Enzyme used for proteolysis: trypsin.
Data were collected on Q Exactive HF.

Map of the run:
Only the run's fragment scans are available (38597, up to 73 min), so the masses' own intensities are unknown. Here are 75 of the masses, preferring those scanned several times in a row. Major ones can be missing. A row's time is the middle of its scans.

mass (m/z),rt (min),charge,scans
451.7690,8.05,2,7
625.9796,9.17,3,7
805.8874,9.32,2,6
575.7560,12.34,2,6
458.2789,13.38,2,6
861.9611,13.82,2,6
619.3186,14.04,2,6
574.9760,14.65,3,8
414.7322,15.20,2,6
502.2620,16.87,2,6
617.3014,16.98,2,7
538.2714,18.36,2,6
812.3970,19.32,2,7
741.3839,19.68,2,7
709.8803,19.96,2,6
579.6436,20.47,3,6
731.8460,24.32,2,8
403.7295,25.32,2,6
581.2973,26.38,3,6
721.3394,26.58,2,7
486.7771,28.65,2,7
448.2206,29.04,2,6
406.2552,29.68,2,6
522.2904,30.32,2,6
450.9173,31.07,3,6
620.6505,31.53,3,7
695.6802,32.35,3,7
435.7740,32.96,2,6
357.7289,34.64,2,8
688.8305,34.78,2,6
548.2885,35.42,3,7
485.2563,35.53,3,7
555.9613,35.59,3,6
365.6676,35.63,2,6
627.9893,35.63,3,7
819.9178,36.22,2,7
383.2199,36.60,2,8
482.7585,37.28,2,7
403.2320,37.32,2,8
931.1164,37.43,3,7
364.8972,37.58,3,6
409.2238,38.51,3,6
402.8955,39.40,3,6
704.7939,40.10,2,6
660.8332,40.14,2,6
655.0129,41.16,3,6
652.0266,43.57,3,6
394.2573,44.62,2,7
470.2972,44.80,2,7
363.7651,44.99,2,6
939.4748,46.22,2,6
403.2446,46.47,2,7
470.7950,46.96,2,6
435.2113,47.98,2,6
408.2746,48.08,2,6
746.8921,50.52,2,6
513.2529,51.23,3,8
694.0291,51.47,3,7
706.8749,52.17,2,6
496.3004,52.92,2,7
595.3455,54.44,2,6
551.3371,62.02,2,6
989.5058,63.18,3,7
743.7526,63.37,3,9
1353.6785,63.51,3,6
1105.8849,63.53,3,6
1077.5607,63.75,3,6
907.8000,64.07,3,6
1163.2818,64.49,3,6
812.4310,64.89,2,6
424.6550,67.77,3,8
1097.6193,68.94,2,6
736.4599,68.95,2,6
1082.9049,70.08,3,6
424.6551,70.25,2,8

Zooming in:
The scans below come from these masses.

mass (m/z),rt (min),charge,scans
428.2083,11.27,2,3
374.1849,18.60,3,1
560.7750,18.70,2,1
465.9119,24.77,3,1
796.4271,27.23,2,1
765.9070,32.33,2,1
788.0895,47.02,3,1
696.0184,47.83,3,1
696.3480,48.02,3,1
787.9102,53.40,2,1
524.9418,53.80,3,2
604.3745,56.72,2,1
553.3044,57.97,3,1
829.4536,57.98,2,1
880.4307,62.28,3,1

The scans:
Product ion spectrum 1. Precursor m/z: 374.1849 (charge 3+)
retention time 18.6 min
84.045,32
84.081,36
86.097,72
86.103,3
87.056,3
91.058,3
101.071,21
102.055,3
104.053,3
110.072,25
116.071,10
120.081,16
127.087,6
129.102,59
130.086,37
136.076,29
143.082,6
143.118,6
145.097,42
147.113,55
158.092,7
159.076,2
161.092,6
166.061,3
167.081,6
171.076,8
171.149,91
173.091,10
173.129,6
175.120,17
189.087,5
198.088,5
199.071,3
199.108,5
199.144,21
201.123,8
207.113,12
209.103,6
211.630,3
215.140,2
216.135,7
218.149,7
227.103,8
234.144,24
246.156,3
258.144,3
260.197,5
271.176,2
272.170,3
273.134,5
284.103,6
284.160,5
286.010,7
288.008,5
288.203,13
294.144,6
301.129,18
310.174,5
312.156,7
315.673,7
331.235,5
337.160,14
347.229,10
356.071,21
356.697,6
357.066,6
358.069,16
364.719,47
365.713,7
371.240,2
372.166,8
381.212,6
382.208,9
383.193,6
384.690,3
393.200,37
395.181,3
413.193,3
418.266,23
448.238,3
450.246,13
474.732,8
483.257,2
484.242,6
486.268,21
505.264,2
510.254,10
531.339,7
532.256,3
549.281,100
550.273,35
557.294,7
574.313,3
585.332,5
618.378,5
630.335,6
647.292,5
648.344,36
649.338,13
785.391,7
Peptide candidates:
  TAYHFQPEK | very strong
Assigned peaks:
| m/z | ion |
|---|---|
| 147.113 | y1 |
| 648.344 | y5 |
| 785.391 | y6 |
| 393.200 | y6++ |
| 474.732 | y7++ |
| 510.254 | y8++ |
| 173.091 | b2 |
| 129.102 | y1-H2O |
| 130.086 | y1-NH3 |
| 258.144 | y2-H2O |
| 483.257 | y4-H2O |
| 484.242 | y4-NH3 |
| 630.335 | y5-H2O |
| 384.690 | y6-NH3++ |
| 145.097 | a2 |
| 372.166 | internal AYH |
| 413.193 | internal HFQ |
| 84.045 | imm E-H2O |
| 84.081 | imm K-NH3 |
| 101.071 | imm Q |
| 102.055 | imm E |
| 110.072 | imm H |
| 120.081 | imm F |
| 136.076 | imm Y |

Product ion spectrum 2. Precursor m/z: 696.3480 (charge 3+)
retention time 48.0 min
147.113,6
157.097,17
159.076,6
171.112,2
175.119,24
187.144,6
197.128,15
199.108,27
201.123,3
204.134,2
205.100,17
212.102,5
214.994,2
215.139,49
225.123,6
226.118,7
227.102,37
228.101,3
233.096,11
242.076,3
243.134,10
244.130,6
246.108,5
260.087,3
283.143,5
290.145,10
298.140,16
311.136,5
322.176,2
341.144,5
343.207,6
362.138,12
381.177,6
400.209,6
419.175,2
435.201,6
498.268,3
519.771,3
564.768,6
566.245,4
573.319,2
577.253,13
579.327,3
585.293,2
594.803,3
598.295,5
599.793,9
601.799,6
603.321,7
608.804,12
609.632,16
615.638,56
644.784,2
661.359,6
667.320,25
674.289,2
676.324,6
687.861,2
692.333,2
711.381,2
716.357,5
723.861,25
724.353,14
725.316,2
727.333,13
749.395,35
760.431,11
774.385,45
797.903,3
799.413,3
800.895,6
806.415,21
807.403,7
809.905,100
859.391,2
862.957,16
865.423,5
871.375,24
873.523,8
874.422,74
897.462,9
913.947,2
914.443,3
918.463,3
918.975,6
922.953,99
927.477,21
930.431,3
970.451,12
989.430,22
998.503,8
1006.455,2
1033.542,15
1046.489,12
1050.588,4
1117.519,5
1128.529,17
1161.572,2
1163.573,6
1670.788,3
Peptide candidates:
  TMEINPENPIMDELRKR via the M+1 peak | moderate
Assigned peaks:
| m/z | ion |
|---|---|
| 175.119 | y1 |
| 579.327 | y9++ |
| 749.395 | y12++ |
| 806.415 | y13++ |
| 862.957 | y14++ |
| 927.477 | y15++ |
| 233.096 | b2 |
| 362.138 | b3 |
| 797.903 | y13-NH3++ |
| 918.975 | y15-NH3++ |
| 205.100 | a2 |

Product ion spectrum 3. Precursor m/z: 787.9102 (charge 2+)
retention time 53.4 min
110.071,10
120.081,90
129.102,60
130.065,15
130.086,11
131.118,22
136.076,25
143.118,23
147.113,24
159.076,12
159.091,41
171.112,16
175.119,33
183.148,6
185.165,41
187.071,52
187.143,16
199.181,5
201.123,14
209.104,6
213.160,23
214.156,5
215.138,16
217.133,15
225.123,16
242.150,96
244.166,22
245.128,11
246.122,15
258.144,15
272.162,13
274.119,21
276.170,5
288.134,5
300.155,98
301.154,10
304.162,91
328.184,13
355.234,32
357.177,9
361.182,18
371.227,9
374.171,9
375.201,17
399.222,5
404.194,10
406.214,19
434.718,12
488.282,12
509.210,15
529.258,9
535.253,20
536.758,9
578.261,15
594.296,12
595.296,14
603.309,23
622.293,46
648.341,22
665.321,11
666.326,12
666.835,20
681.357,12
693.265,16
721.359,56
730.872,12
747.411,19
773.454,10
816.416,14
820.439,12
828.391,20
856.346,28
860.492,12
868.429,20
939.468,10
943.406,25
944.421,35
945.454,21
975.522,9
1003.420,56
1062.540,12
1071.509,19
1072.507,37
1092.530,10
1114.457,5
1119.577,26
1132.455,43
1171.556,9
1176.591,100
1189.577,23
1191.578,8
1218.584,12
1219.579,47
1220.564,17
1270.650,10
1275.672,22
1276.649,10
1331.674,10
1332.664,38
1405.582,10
Peptide candidates:
  LQLFKDYFVDER via the M+2 peak | very strong
Assigned peaks:
| m/z | ion |
|---|---|
| 175.119 | y1 |
| 304.162 | y2 |
| 665.321 | y5 |
| 828.391 | y6 |
| 943.406 | y7 |
| 1071.509 | y8 |
| 1218.584 | y9 |
| 1331.674 | y10 |
| 666.326 | y10++ |
| 242.150 | b2 |
| 355.234 | b3 |
| 721.359 | y11-H2O++ |
| 225.123 | b2-NH3 |
| 214.156 | a2 |
| 120.081 | imm F |
| 136.076 | imm Y |
| 1072.507 | y8 isotope |
| 1219.579 | y9 isotope |

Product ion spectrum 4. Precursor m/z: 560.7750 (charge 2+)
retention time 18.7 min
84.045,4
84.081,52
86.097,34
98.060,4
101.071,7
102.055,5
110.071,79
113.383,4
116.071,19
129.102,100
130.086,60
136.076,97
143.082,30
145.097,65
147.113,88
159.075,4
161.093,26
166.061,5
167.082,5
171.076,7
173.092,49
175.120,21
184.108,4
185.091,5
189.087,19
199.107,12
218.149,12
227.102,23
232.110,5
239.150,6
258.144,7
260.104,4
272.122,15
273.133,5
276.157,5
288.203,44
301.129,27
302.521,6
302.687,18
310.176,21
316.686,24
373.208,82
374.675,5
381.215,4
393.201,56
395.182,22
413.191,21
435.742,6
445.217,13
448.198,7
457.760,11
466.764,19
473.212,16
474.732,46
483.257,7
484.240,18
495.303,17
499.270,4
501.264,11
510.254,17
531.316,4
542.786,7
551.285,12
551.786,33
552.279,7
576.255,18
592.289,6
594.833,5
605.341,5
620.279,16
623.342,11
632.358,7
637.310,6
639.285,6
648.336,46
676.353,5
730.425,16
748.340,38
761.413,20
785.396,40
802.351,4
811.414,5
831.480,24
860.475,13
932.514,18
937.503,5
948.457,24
Same neutral mass as scan 1, at another charge and at about the same time. Recurring here: scan 1's b2, y1, y5, y6, y6++, y7++ and y8++.
Peptide candidates:
  TAYHFQPEK | very strong
Assigned peaks:
| m/z | ion |
|---|---|
| 147.113 | y1 |
| 276.157 | y2 |
| 373.208 | y3 |
| 501.264 | y4 |
| 648.336 | y5 |
| 785.396 | y6 |
| 393.201 | y6++ |
| 948.457 | y7 |
| 474.732 | y7++ |
| 510.254 | y8++ |
| 173.092 | b2 |
| 473.212 | b4 |
| 620.279 | b5 |
| 748.340 | b6 |
| 374.675 | b6++ |
| 129.102 | y1-H2O |
| 130.086 | y1-NH3 |
| 258.144 | y2-H2O |
| 483.257 | y4-H2O |
| 484.240 | y4-NH3 |
| 145.097 | a2 |
| 445.217 | a4 |
| 592.289 | a5 |
| 199.107 | internal PE-CO |
| 227.102 | internal PE |
| 273.133 | internal YH-CO |
| 301.129 | internal YH |
| 413.191 | internal HFQ |
| 448.198 | internal YHF |
| 576.255 | internal YHFQ |
| 84.045 | imm E-H2O |
| 84.081 | imm K-NH3 |
| 101.071 | imm Q |
| 102.055 | imm E |
| 110.071 | imm H |
| 136.076 | imm Y |

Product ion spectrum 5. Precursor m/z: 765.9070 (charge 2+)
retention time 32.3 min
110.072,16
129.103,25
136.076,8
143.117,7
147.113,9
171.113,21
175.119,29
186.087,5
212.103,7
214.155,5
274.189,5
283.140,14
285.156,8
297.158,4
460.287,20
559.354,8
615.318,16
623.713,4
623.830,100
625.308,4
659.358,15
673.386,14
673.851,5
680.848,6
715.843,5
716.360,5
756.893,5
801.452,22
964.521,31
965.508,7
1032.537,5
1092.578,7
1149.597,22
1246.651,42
Peptide candidates:
  VANPGQYQNVSVVR | very strong
Assigned peaks:
| m/z | ion |
|---|---|
| 175.119 | y1 |
| 274.189 | y2 |
| 460.287 | y4 |
| 559.354 | y5 |
| 801.452 | y7 |
| 964.521 | y8 |
| 1092.578 | y9 |
| 1149.597 | y10 |
| 1246.651 | y11 |
| 623.830 | y11++ |
| 680.848 | y12++ |
| 716.360 | y13++ |
| 171.113 | b2 |
| 285.156 | b3 |
| 615.318 | y11-NH3++ |
| 143.117 | a2 |
| 756.893 | precursor-H2O++ |
| 186.087 | internal AN |
| 212.103 | internal NP |
| 283.140 | internal ANP |
| 136.076 | imm Y |

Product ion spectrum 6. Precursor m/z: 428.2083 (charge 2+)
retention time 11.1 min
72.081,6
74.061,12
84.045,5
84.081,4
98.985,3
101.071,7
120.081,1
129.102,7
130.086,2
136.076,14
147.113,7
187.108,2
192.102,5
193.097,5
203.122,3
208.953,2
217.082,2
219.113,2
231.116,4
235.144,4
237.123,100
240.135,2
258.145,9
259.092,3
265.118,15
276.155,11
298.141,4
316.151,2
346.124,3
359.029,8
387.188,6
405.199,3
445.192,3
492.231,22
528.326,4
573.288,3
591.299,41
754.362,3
Peptide candidates:
  TYVSEEK | very strong
Assigned peaks:
| m/z | ion |
|---|---|
| 147.113 | y1 |
| 276.155 | y2 |
| 405.199 | y3 |
| 492.231 | y4 |
| 591.299 | y5 |
| 754.362 | y6 |
| 265.118 | b2 |
| 129.102 | y1-H2O |
| 130.086 | y1-NH3 |
| 258.145 | y2-H2O |
| 387.188 | y3-H2O |
| 573.288 | y5-H2O |
| 74.061 | a1 |
| 237.123 | a2 |
| 187.108 | internal VS |
| 217.082 | internal SE |
| 259.092 | internal EE |
| 298.141 | internal VSE-H2O |
| 316.151 | internal VSE |
| 346.124 | internal SEE |
| 445.192 | internal VSEE |
| 72.081 | imm V |
| 84.045 | imm E-H2O |
| 84.081 | imm K-NH3 |
| 136.076 | imm Y |

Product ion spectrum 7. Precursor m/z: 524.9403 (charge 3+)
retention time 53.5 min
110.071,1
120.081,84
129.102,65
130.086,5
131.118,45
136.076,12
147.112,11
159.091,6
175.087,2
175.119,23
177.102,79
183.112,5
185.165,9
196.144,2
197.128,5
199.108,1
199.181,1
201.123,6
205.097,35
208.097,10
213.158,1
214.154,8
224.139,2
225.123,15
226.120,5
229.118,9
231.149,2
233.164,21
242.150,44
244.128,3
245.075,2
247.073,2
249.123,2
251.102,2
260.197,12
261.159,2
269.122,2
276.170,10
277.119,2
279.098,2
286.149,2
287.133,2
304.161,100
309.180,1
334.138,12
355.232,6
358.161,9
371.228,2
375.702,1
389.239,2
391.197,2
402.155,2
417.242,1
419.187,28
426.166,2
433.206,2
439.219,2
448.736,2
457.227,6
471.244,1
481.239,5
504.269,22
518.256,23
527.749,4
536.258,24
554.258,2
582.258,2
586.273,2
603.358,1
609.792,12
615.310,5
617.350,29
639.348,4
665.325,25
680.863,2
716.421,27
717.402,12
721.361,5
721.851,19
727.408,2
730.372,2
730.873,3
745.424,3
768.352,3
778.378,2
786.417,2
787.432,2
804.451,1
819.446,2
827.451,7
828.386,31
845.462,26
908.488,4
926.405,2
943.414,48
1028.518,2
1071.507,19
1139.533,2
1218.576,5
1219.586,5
Peptide candidates:
  LQLFKDYFVDER | very strong
Assigned peaks:
| m/z | ion |
|---|---|
| 175.119 | y1 |
| 304.161 | y2 |
| 419.187 | y3 |
| 518.256 | y4 |
| 665.325 | y5 |
| 828.386 | y6 |
| 943.414 | y7 |
| 1071.507 | y8 |
| 536.258 | y8++ |
| 1218.576 | y9 |
| 609.792 | y9++ |
| 242.150 | b2 |
| 355.232 | b3 |
| 745.424 | b6 |
| 908.488 | b7 |
| 286.149 | y2-H2O |
| 287.133 | y2-NH3 |
| 527.749 | y8-NH3++ |
| 721.361 | y11-H2O++ |
| 721.851 | y11-NH3++ |
| 224.139 | b2-H2O |
| 225.123 | b2-NH3 |
| 727.408 | b6-H2O |
| 214.154 | a2 |
| 233.164 | internal LF-CO |
| 244.128 | internal KD |
| 245.075 | internal DE |
| 251.102 | internal DY-CO |
| 261.159 | internal LF |
| 276.170 | internal FK |
| 279.098 | internal DY |
| 391.197 | internal FKD |
| 426.166 | internal DYF |
| 554.258 | internal FKDY |
| 120.081 | imm F |
| 136.076 | imm Y |
| 1219.586 | y9 isotope |

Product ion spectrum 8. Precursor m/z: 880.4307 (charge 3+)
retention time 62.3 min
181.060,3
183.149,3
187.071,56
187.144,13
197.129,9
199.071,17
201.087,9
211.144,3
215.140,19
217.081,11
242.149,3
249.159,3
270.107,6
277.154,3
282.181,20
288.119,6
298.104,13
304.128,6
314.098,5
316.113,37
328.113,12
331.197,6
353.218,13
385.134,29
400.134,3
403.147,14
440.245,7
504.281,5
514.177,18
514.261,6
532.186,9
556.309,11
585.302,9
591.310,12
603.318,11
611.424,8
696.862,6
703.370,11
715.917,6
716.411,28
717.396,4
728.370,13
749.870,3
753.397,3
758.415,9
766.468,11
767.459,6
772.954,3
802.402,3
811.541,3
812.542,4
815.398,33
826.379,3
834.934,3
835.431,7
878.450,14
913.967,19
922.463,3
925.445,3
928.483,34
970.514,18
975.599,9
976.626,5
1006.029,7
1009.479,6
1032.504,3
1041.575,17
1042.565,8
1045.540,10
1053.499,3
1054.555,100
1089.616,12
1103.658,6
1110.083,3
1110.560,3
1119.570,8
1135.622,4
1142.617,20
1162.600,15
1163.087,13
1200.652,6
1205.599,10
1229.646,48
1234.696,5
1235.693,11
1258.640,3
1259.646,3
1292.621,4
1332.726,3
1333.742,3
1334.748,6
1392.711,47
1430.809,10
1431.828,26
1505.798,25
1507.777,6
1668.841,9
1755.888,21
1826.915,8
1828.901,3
Peptide candidates:
  DAESEPALASYLYSTILSHSSLER | very strong
Assigned peaks:
| m/z | ion |
|---|---|
| 504.281 | y4 |
| 591.310 | y5 |
| 728.370 | y6 |
| 815.398 | y7 |
| 928.483 | y8 |
| 1041.575 | y9 |
| 1142.617 | y10 |
| 1229.646 | y11 |
| 1392.711 | y12 |
| 696.862 | y12++ |
| 1505.798 | y13 |
| 753.397 | y13++ |
| 1668.841 | y14 |
| 834.934 | y14++ |
| 1755.888 | y15 |
| 878.450 | y15++ |
| 1826.915 | y16 |
| 913.967 | y16++ |
| 970.514 | y17++ |
| 1006.029 | y18++ |
| 1054.555 | y19++ |
| 1162.600 | y21++ |
| 187.071 | b2 |
| 316.113 | b3 |
| 403.147 | b4 |
| 532.186 | b5 |
| 1045.540 | y19-H2O++ |
| 1110.083 | y20-H2O++ |
| 1110.560 | y20-NH3++ |
| 298.104 | b3-H2O |
| 385.134 | b4-H2O |
| 514.177 | b5-H2O |
| 288.119 | a3 |
| 187.144 | internal TI-CO |
| 197.129 | internal TI-H2O |
| 199.071 | internal ES-H2O |
| 201.087 | internal AE |
| 215.140 | internal TI |
| 217.081 | internal ES |
| 249.159 | internal YL-CO |
| 277.154 | internal YL |
| 282.181 | internal PAL |
| 353.218 | internal PALA |
| 603.318 | internal PALASY |

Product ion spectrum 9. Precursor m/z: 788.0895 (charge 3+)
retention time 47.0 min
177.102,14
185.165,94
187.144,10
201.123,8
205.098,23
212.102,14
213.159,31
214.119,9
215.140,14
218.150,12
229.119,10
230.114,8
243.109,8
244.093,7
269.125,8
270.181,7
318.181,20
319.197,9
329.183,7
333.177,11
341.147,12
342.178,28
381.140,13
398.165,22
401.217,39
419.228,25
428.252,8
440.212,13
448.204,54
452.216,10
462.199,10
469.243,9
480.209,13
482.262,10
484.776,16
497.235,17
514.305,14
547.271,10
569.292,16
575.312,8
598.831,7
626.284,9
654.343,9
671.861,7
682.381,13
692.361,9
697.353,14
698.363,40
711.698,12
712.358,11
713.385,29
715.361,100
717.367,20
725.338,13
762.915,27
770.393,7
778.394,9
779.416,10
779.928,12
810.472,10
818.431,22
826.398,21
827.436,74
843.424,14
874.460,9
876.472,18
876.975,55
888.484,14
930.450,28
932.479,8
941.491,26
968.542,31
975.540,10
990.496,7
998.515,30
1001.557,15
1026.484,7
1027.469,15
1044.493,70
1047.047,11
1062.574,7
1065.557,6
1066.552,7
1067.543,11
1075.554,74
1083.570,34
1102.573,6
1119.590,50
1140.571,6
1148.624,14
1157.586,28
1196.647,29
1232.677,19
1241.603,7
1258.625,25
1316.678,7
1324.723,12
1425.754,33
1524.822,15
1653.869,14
Peptide candidates:
  IVGPNEVEVTQLDGTKLSYTAK | very strong
Assigned peaks:
| m/z | ion |
|---|---|
| 218.150 | y2 |
| 319.197 | y3 |
| 482.262 | y4 |
| 569.292 | y5 |
| 682.381 | y6 |
| 810.472 | y7 |
| 968.542 | y9 |
| 484.776 | y9++ |
| 1083.570 | y10 |
| 1196.647 | y11 |
| 598.831 | y11++ |
| 1324.723 | y12 |
| 1425.754 | y13 |
| 713.385 | y13++ |
| 1524.822 | y14 |
| 762.915 | y14++ |
| 1653.869 | y15 |
| 827.436 | y15++ |
| 876.975 | y16++ |
| 941.491 | y17++ |
| 998.515 | y18++ |
| 1047.047 | y19++ |
| 698.363 | y19+++ |
| 1075.554 | y20++ |
| 717.367 | y20+++ |
| 213.159 | b2 |
| 270.181 | b3 |
| 201.123 | y2-NH3 |
| 333.177 | y6-NH3++ |
| 1065.557 | y10-H2O |
| 1066.552 | y10-NH3 |
| 654.343 | y12-NH3++ |
| 818.431 | y15-H2O++ |
| 692.361 | b7-NH3 |
| 888.484 | b17-H2O++ |
| 932.479 | b18-NH3++ |
| 185.165 | a2 |
| 212.102 | internal PN |
| 229.119 | internal EV |
| 230.114 | internal TQ |
| 244.093 | internal NE |
| 269.125 | internal GPN |
| 329.183 | internal VTQ |
| 341.147 | internal PNE |
| 398.165 | internal GPNE |
| 440.212 | internal PNEV |
Likely co-fragmented peptide: VNQIGSVTESIEAVK [z=2] - b2 214.119, b3 342.178, y8 876.472, y9 975.540, y10 1062.574, y11 1119.590, y12 1232.677

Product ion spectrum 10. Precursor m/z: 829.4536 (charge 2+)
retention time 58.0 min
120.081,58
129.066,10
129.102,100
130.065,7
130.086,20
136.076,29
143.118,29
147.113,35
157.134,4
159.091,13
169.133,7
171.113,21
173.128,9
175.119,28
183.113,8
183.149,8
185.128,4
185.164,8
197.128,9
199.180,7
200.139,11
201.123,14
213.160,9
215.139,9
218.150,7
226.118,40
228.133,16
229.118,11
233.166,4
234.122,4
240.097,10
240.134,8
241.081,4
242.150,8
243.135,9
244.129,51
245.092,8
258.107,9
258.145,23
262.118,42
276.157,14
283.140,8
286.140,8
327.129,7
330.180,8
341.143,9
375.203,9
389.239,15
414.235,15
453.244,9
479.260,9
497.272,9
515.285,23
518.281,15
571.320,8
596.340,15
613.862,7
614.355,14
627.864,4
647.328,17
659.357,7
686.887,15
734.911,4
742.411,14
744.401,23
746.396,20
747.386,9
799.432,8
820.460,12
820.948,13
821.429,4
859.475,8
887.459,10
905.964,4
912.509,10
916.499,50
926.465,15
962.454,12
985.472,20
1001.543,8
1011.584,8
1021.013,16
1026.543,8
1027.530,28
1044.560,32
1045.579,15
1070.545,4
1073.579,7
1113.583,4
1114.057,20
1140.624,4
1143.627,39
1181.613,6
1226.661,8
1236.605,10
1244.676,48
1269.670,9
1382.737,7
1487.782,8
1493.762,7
Peptide candidates:
  GIDKTVQGLVEELEK | very strong
Assigned peaks:
| m/z | ion |
|---|---|
| 147.113 | y1 |
| 276.157 | y2 |
| 389.239 | y3 |
| 518.281 | y4 |
| 647.328 | y5 |
| 746.396 | y6 |
| 859.475 | y7 |
| 916.499 | y8 |
| 1044.560 | y9 |
| 1143.627 | y10 |
| 1244.676 | y11 |
| 686.887 | y12++ |
| 1487.782 | y13 |
| 744.401 | y13++ |
| 171.113 | b2 |
| 286.140 | b3 |
| 414.235 | b4 |
| 515.285 | b5 |
| 614.355 | b6 |
| 742.411 | b7 |
| 799.432 | b8 |
| 912.509 | b9 |
| 1011.584 | b10 |
| 1140.624 | b11 |
| 1269.670 | b12 |
| 129.102 | y1-H2O |
| 130.086 | y1-NH3 |
| 1026.543 | y9-H2O |
| 1027.530 | y9-NH3 |
| 1226.661 | y11-H2O |
| 497.272 | b5-H2O |
| 596.340 | b6-H2O |
| 143.118 | a2 |
| 258.145 | a3 |
| 820.948 | precursor-NH3++ |
| 173.128 | internal TV-CO |
| 183.113 | internal TV-H2O |
| 185.164 | internal LV-CO |
| 200.139 | internal VQ-CO |
| 201.123 | internal TV |
| 213.160 | internal LV |
| 215.139 | internal EL-CO |
| 228.133 | internal VQ |
| 229.118 | internal ID |
| 243.135 | internal EL |
| 244.129 | internal DK |

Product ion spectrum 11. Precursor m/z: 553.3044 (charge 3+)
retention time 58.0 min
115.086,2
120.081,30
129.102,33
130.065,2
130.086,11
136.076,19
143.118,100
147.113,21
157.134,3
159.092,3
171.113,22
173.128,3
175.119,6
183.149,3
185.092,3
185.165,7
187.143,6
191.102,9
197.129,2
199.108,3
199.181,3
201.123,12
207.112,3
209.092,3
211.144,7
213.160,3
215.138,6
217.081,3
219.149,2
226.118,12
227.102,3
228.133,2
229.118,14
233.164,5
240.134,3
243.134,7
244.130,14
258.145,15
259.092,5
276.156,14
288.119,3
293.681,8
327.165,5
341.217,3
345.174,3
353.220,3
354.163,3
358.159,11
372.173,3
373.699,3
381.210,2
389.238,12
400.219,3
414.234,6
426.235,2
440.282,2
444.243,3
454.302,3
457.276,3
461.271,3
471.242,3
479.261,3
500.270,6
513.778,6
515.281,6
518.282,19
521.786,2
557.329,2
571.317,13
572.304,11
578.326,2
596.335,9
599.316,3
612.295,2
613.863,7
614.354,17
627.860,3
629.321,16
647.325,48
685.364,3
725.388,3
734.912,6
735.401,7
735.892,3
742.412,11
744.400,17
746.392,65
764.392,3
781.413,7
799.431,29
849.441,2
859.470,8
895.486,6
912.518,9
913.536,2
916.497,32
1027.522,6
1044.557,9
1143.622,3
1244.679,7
The same neutral mass as scan 10, at another charge and at about the same time. Recurring here: scan 10's y5, y6, y7, y8, y9, y10, y11 and y13++.
Peptide candidates:
  GIDKTVQGLVEELEK | very strong
Assigned peaks:
| m/z | ion |
|---|---|
| 147.113 | y1 |
| 276.156 | y2 |
| 389.238 | y3 |
| 518.282 | y4 |
| 647.325 | y5 |
| 746.392 | y6 |
| 373.699 | y6++ |
| 859.470 | y7 |
| 916.497 | y8 |
| 1044.557 | y9 |
| 1143.622 | y10 |
| 1244.679 | y11 |
| 744.400 | y13++ |
| 171.113 | b2 |
| 414.234 | b4 |
| 515.281 | b5 |
| 258.145 | b5++ |
| 614.354 | b6 |
| 742.412 | b7 |
| 799.431 | b8 |
| 400.219 | b8++ |
| 912.518 | b9 |
| 129.102 | y1-H2O |
| 130.086 | y1-NH3 |
| 500.270 | y4-H2O |
| 1027.522 | y9-NH3 |
| 513.778 | y9-H2O++ |
| 735.401 | y13-H2O++ |
| 735.892 | y13-NH3++ |
| 199.108 | b4-NH3++ |
| 596.335 | b6-H2O |
| 725.388 | b7-NH3 |
| 781.413 | b8-H2O |
| 895.486 | b9-NH3 |
| 143.118 | a2 |
| 173.128 | internal TV-CO |
| 185.165 | internal LV-CO |
| 201.123 | internal TV |
| 213.160 | internal LV |
| 215.138 | internal EL-CO |
| 228.133 | internal VQ |
| 229.118 | internal ID |
| 243.134 | internal EL |
| 244.130 | internal DK |
| 259.092 | internal EE |
| 327.165 | internal DKT-H2O |
| 345.174 | internal DKT |
| 354.163 | internal EEL-H2O |
| 358.159 | internal VEE |
| 372.173 | internal EEL |
| 444.243 | internal DKTV |
| 457.276 | internal KTVQ |
| 471.242 | internal LVEE |

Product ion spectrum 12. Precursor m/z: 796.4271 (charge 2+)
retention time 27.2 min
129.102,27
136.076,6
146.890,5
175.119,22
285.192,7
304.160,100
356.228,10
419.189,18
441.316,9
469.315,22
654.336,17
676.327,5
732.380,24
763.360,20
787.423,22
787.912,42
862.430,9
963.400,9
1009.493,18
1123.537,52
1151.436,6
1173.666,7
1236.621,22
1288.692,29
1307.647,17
Peptide candidates:
  KGVAINFVTKDDER | very strong
Assigned peaks:
| m/z | ion |
|---|---|
| 175.119 | y1 |
| 304.160 | y2 |
| 419.189 | y3 |
| 763.360 | y6 |
| 862.430 | y7 |
| 1009.493 | y8 |
| 1123.537 | y9 |
| 1236.621 | y10 |
| 1307.647 | y11 |
| 654.336 | y11++ |
| 732.380 | y13++ |
| 285.192 | b3 |
| 356.228 | b4 |
| 469.315 | b5 |
| 1173.666 | b11 |
| 1288.692 | b12 |
| 441.316 | a5 |
| 787.423 | precursor-H2O++ |
| 787.912 | precursor-NH3++ |

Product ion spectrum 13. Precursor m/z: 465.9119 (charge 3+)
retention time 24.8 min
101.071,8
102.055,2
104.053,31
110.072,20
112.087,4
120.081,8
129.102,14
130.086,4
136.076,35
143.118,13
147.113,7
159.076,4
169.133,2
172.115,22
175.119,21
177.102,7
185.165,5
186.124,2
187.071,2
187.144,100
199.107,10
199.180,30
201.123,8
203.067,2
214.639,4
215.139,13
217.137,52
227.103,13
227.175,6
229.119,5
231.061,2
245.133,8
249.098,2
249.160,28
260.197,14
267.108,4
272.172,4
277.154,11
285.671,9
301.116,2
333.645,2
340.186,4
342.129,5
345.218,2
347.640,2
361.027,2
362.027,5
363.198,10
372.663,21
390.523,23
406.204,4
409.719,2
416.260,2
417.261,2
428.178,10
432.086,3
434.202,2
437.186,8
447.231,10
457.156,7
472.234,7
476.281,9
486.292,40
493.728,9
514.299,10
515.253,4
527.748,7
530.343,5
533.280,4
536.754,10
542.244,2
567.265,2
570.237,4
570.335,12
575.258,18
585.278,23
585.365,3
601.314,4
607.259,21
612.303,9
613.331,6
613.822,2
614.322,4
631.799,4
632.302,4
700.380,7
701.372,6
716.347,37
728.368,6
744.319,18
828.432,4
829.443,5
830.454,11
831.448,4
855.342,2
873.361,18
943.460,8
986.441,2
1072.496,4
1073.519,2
Peptide candidates:
  LLPEDQSHLSTR | very strong
Assigned peaks:
| m/z | ion |
|---|---|
| 175.119 | y1 |
| 363.198 | y3 |
| 476.281 | y4 |
| 700.380 | y6 |
| 828.432 | y7 |
| 943.460 | y8 |
| 472.234 | y8++ |
| 1072.496 | y9 |
| 536.754 | y9++ |
| 585.278 | y10++ |
| 390.523 | y10+++ |
| 227.175 | b2 |
| 406.204 | y7-NH3++ |
| 527.748 | y9-H2O++ |
| 199.180 | a2 |
| 101.071 | imm Q |
| 102.055 | imm E |
| 110.072 | imm H |
| 112.087 | imm R-NH3 |

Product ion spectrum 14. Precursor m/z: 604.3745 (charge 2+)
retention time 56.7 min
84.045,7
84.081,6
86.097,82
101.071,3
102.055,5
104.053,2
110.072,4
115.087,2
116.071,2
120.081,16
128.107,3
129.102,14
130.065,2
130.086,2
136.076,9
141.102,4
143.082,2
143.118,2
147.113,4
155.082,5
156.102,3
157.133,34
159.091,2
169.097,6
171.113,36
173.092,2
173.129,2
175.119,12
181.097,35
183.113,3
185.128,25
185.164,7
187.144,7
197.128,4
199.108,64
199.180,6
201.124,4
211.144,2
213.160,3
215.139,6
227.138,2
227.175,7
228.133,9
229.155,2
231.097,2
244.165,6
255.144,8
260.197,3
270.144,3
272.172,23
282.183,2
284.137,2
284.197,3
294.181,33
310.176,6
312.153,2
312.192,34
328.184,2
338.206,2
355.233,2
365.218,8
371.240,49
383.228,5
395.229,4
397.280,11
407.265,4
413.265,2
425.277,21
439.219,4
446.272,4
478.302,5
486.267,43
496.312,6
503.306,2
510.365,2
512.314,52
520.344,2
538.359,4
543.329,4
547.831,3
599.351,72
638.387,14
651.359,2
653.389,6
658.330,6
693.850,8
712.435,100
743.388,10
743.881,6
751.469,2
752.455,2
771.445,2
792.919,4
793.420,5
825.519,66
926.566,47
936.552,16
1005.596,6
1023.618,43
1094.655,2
Peptide candidates:
  IAPTLLLDVPR | very strong
Assigned peaks:
| m/z | ion |
|---|---|
| 175.119 | y1 |
| 272.172 | y2 |
| 371.240 | y3 |
| 486.267 | y4 |
| 599.351 | y5 |
| 712.435 | y6 |
| 825.519 | y7 |
| 413.265 | y7++ |
| 926.566 | y8 |
| 1023.618 | y9 |
| 512.314 | y9++ |
| 1094.655 | y10 |
| 547.831 | y10++ |
| 185.128 | b2 |
| 282.183 | b3 |
| 383.228 | b4 |
| 496.312 | b5 |
| 255.144 | y2-NH3 |
| 503.306 | y9-H2O++ |
| 365.218 | b4-H2O |
| 478.302 | b5-H2O |
| 157.133 | a2 |
| 355.233 | a4 |
| 141.102 | internal AP-CO |
| 169.097 | internal AP |
| 171.113 | internal PT-CO |
| 181.097 | internal PT-H2O |
| 187.144 | internal TL-CO |
| 197.128 | internal VP |
| 199.108 | internal PT |
| 199.180 | internal LL-CO |
| 215.139 | internal TL |
| 227.175 | internal LL |
| 270.144 | internal APT |
| 294.181 | internal PTL-H2O |
| 312.153 | internal DVP |
| 312.192 | internal PTL |
| 328.184 | internal LDV |
| 425.277 | internal PTLL |
| 538.359 | internal PTLLL |
| 653.389 | internal PTLLLD |
| 86.097 | imm L/I |

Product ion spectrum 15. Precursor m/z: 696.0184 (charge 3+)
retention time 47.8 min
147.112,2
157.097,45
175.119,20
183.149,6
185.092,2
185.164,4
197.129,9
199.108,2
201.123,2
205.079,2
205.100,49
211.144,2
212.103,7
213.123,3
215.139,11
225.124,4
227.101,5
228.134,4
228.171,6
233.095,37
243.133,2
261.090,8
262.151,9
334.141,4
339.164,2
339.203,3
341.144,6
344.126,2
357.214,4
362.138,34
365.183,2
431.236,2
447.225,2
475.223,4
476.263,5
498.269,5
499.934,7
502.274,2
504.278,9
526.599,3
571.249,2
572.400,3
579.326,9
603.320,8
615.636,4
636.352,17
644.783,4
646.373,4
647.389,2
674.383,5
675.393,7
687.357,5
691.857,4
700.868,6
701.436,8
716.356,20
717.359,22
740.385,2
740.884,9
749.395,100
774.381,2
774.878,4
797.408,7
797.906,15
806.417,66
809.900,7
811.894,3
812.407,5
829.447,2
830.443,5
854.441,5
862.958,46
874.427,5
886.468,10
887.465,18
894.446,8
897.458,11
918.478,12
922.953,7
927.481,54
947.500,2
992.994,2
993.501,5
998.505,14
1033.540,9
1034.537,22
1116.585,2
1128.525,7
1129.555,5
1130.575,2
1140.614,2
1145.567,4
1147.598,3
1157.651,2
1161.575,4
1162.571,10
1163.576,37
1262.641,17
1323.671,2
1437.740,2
Peptide candidates:
  TMEINPENPIMDELRKR | very strong
Assigned peaks:
| m/z | ion |
|---|---|
| 175.119 | y1 |
| 572.400 | y4 |
| 701.436 | y5 |
| 947.500 | y7 |
| 1157.651 | y9 |
| 579.326 | y9++ |
| 636.352 | y10++ |
| 700.868 | y11++ |
| 749.395 | y12++ |
| 806.417 | y13++ |
| 862.958 | y14++ |
| 927.481 | y15++ |
| 992.994 | y16++ |
| 233.095 | b2 |
| 362.138 | b3 |
| 475.223 | b4 |
| 1140.614 | y9-NH3 |
| 691.857 | y11-H2O++ |
| 740.385 | y12-H2O++ |
| 740.884 | y12-NH3++ |
| 797.408 | y13-H2O++ |
| 797.906 | y13-NH3++ |
| 854.441 | y14-NH3++ |
| 918.478 | y15-H2O++ |
| 344.126 | b3-H2O |
| 571.249 | b5-H2O |
| 205.100 | a2 |
| 334.141 | a3 |
| 447.225 | a4 |
| 183.149 | internal PI-CO |
| 199.108 | internal PE-CO |
| 211.144 | internal PI |
| 212.103 | internal NP |
| 215.139 | internal EI-CO |
| 225.124 | internal EI-H2O |
| 227.101 | internal PE |
| 228.134 | internal IN |
| 243.133 | internal EI |
| 261.090 | internal ME |
| 341.144 | internal NPE |

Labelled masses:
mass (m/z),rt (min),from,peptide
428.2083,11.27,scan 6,TYVSEEK
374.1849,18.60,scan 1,TAYHFQPEK
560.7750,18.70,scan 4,TAYHFQPEK
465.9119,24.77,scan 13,LLPEDQSHLSTR
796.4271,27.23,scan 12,KGVAINFVTKDDER
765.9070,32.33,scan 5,VANPGQYQNVSVVR
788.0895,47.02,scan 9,IVGPNEVEVTQLDGTKLSYTAK
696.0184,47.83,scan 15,TMEINPENPIMDELRKR
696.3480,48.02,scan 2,TMEINPENPIMDELRKR via the M+1 peak (uncertain)
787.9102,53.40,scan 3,LQLFKDYFVDER via the M+2 peak
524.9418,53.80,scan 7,LQLFKDYFVDER
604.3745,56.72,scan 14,IAPTLLLDVPR
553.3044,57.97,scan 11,GIDKTVQGLVEELEK
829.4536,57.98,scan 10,GIDKTVQGLVEELEK
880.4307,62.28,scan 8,DAESEPALASYLYSTILSHSSLER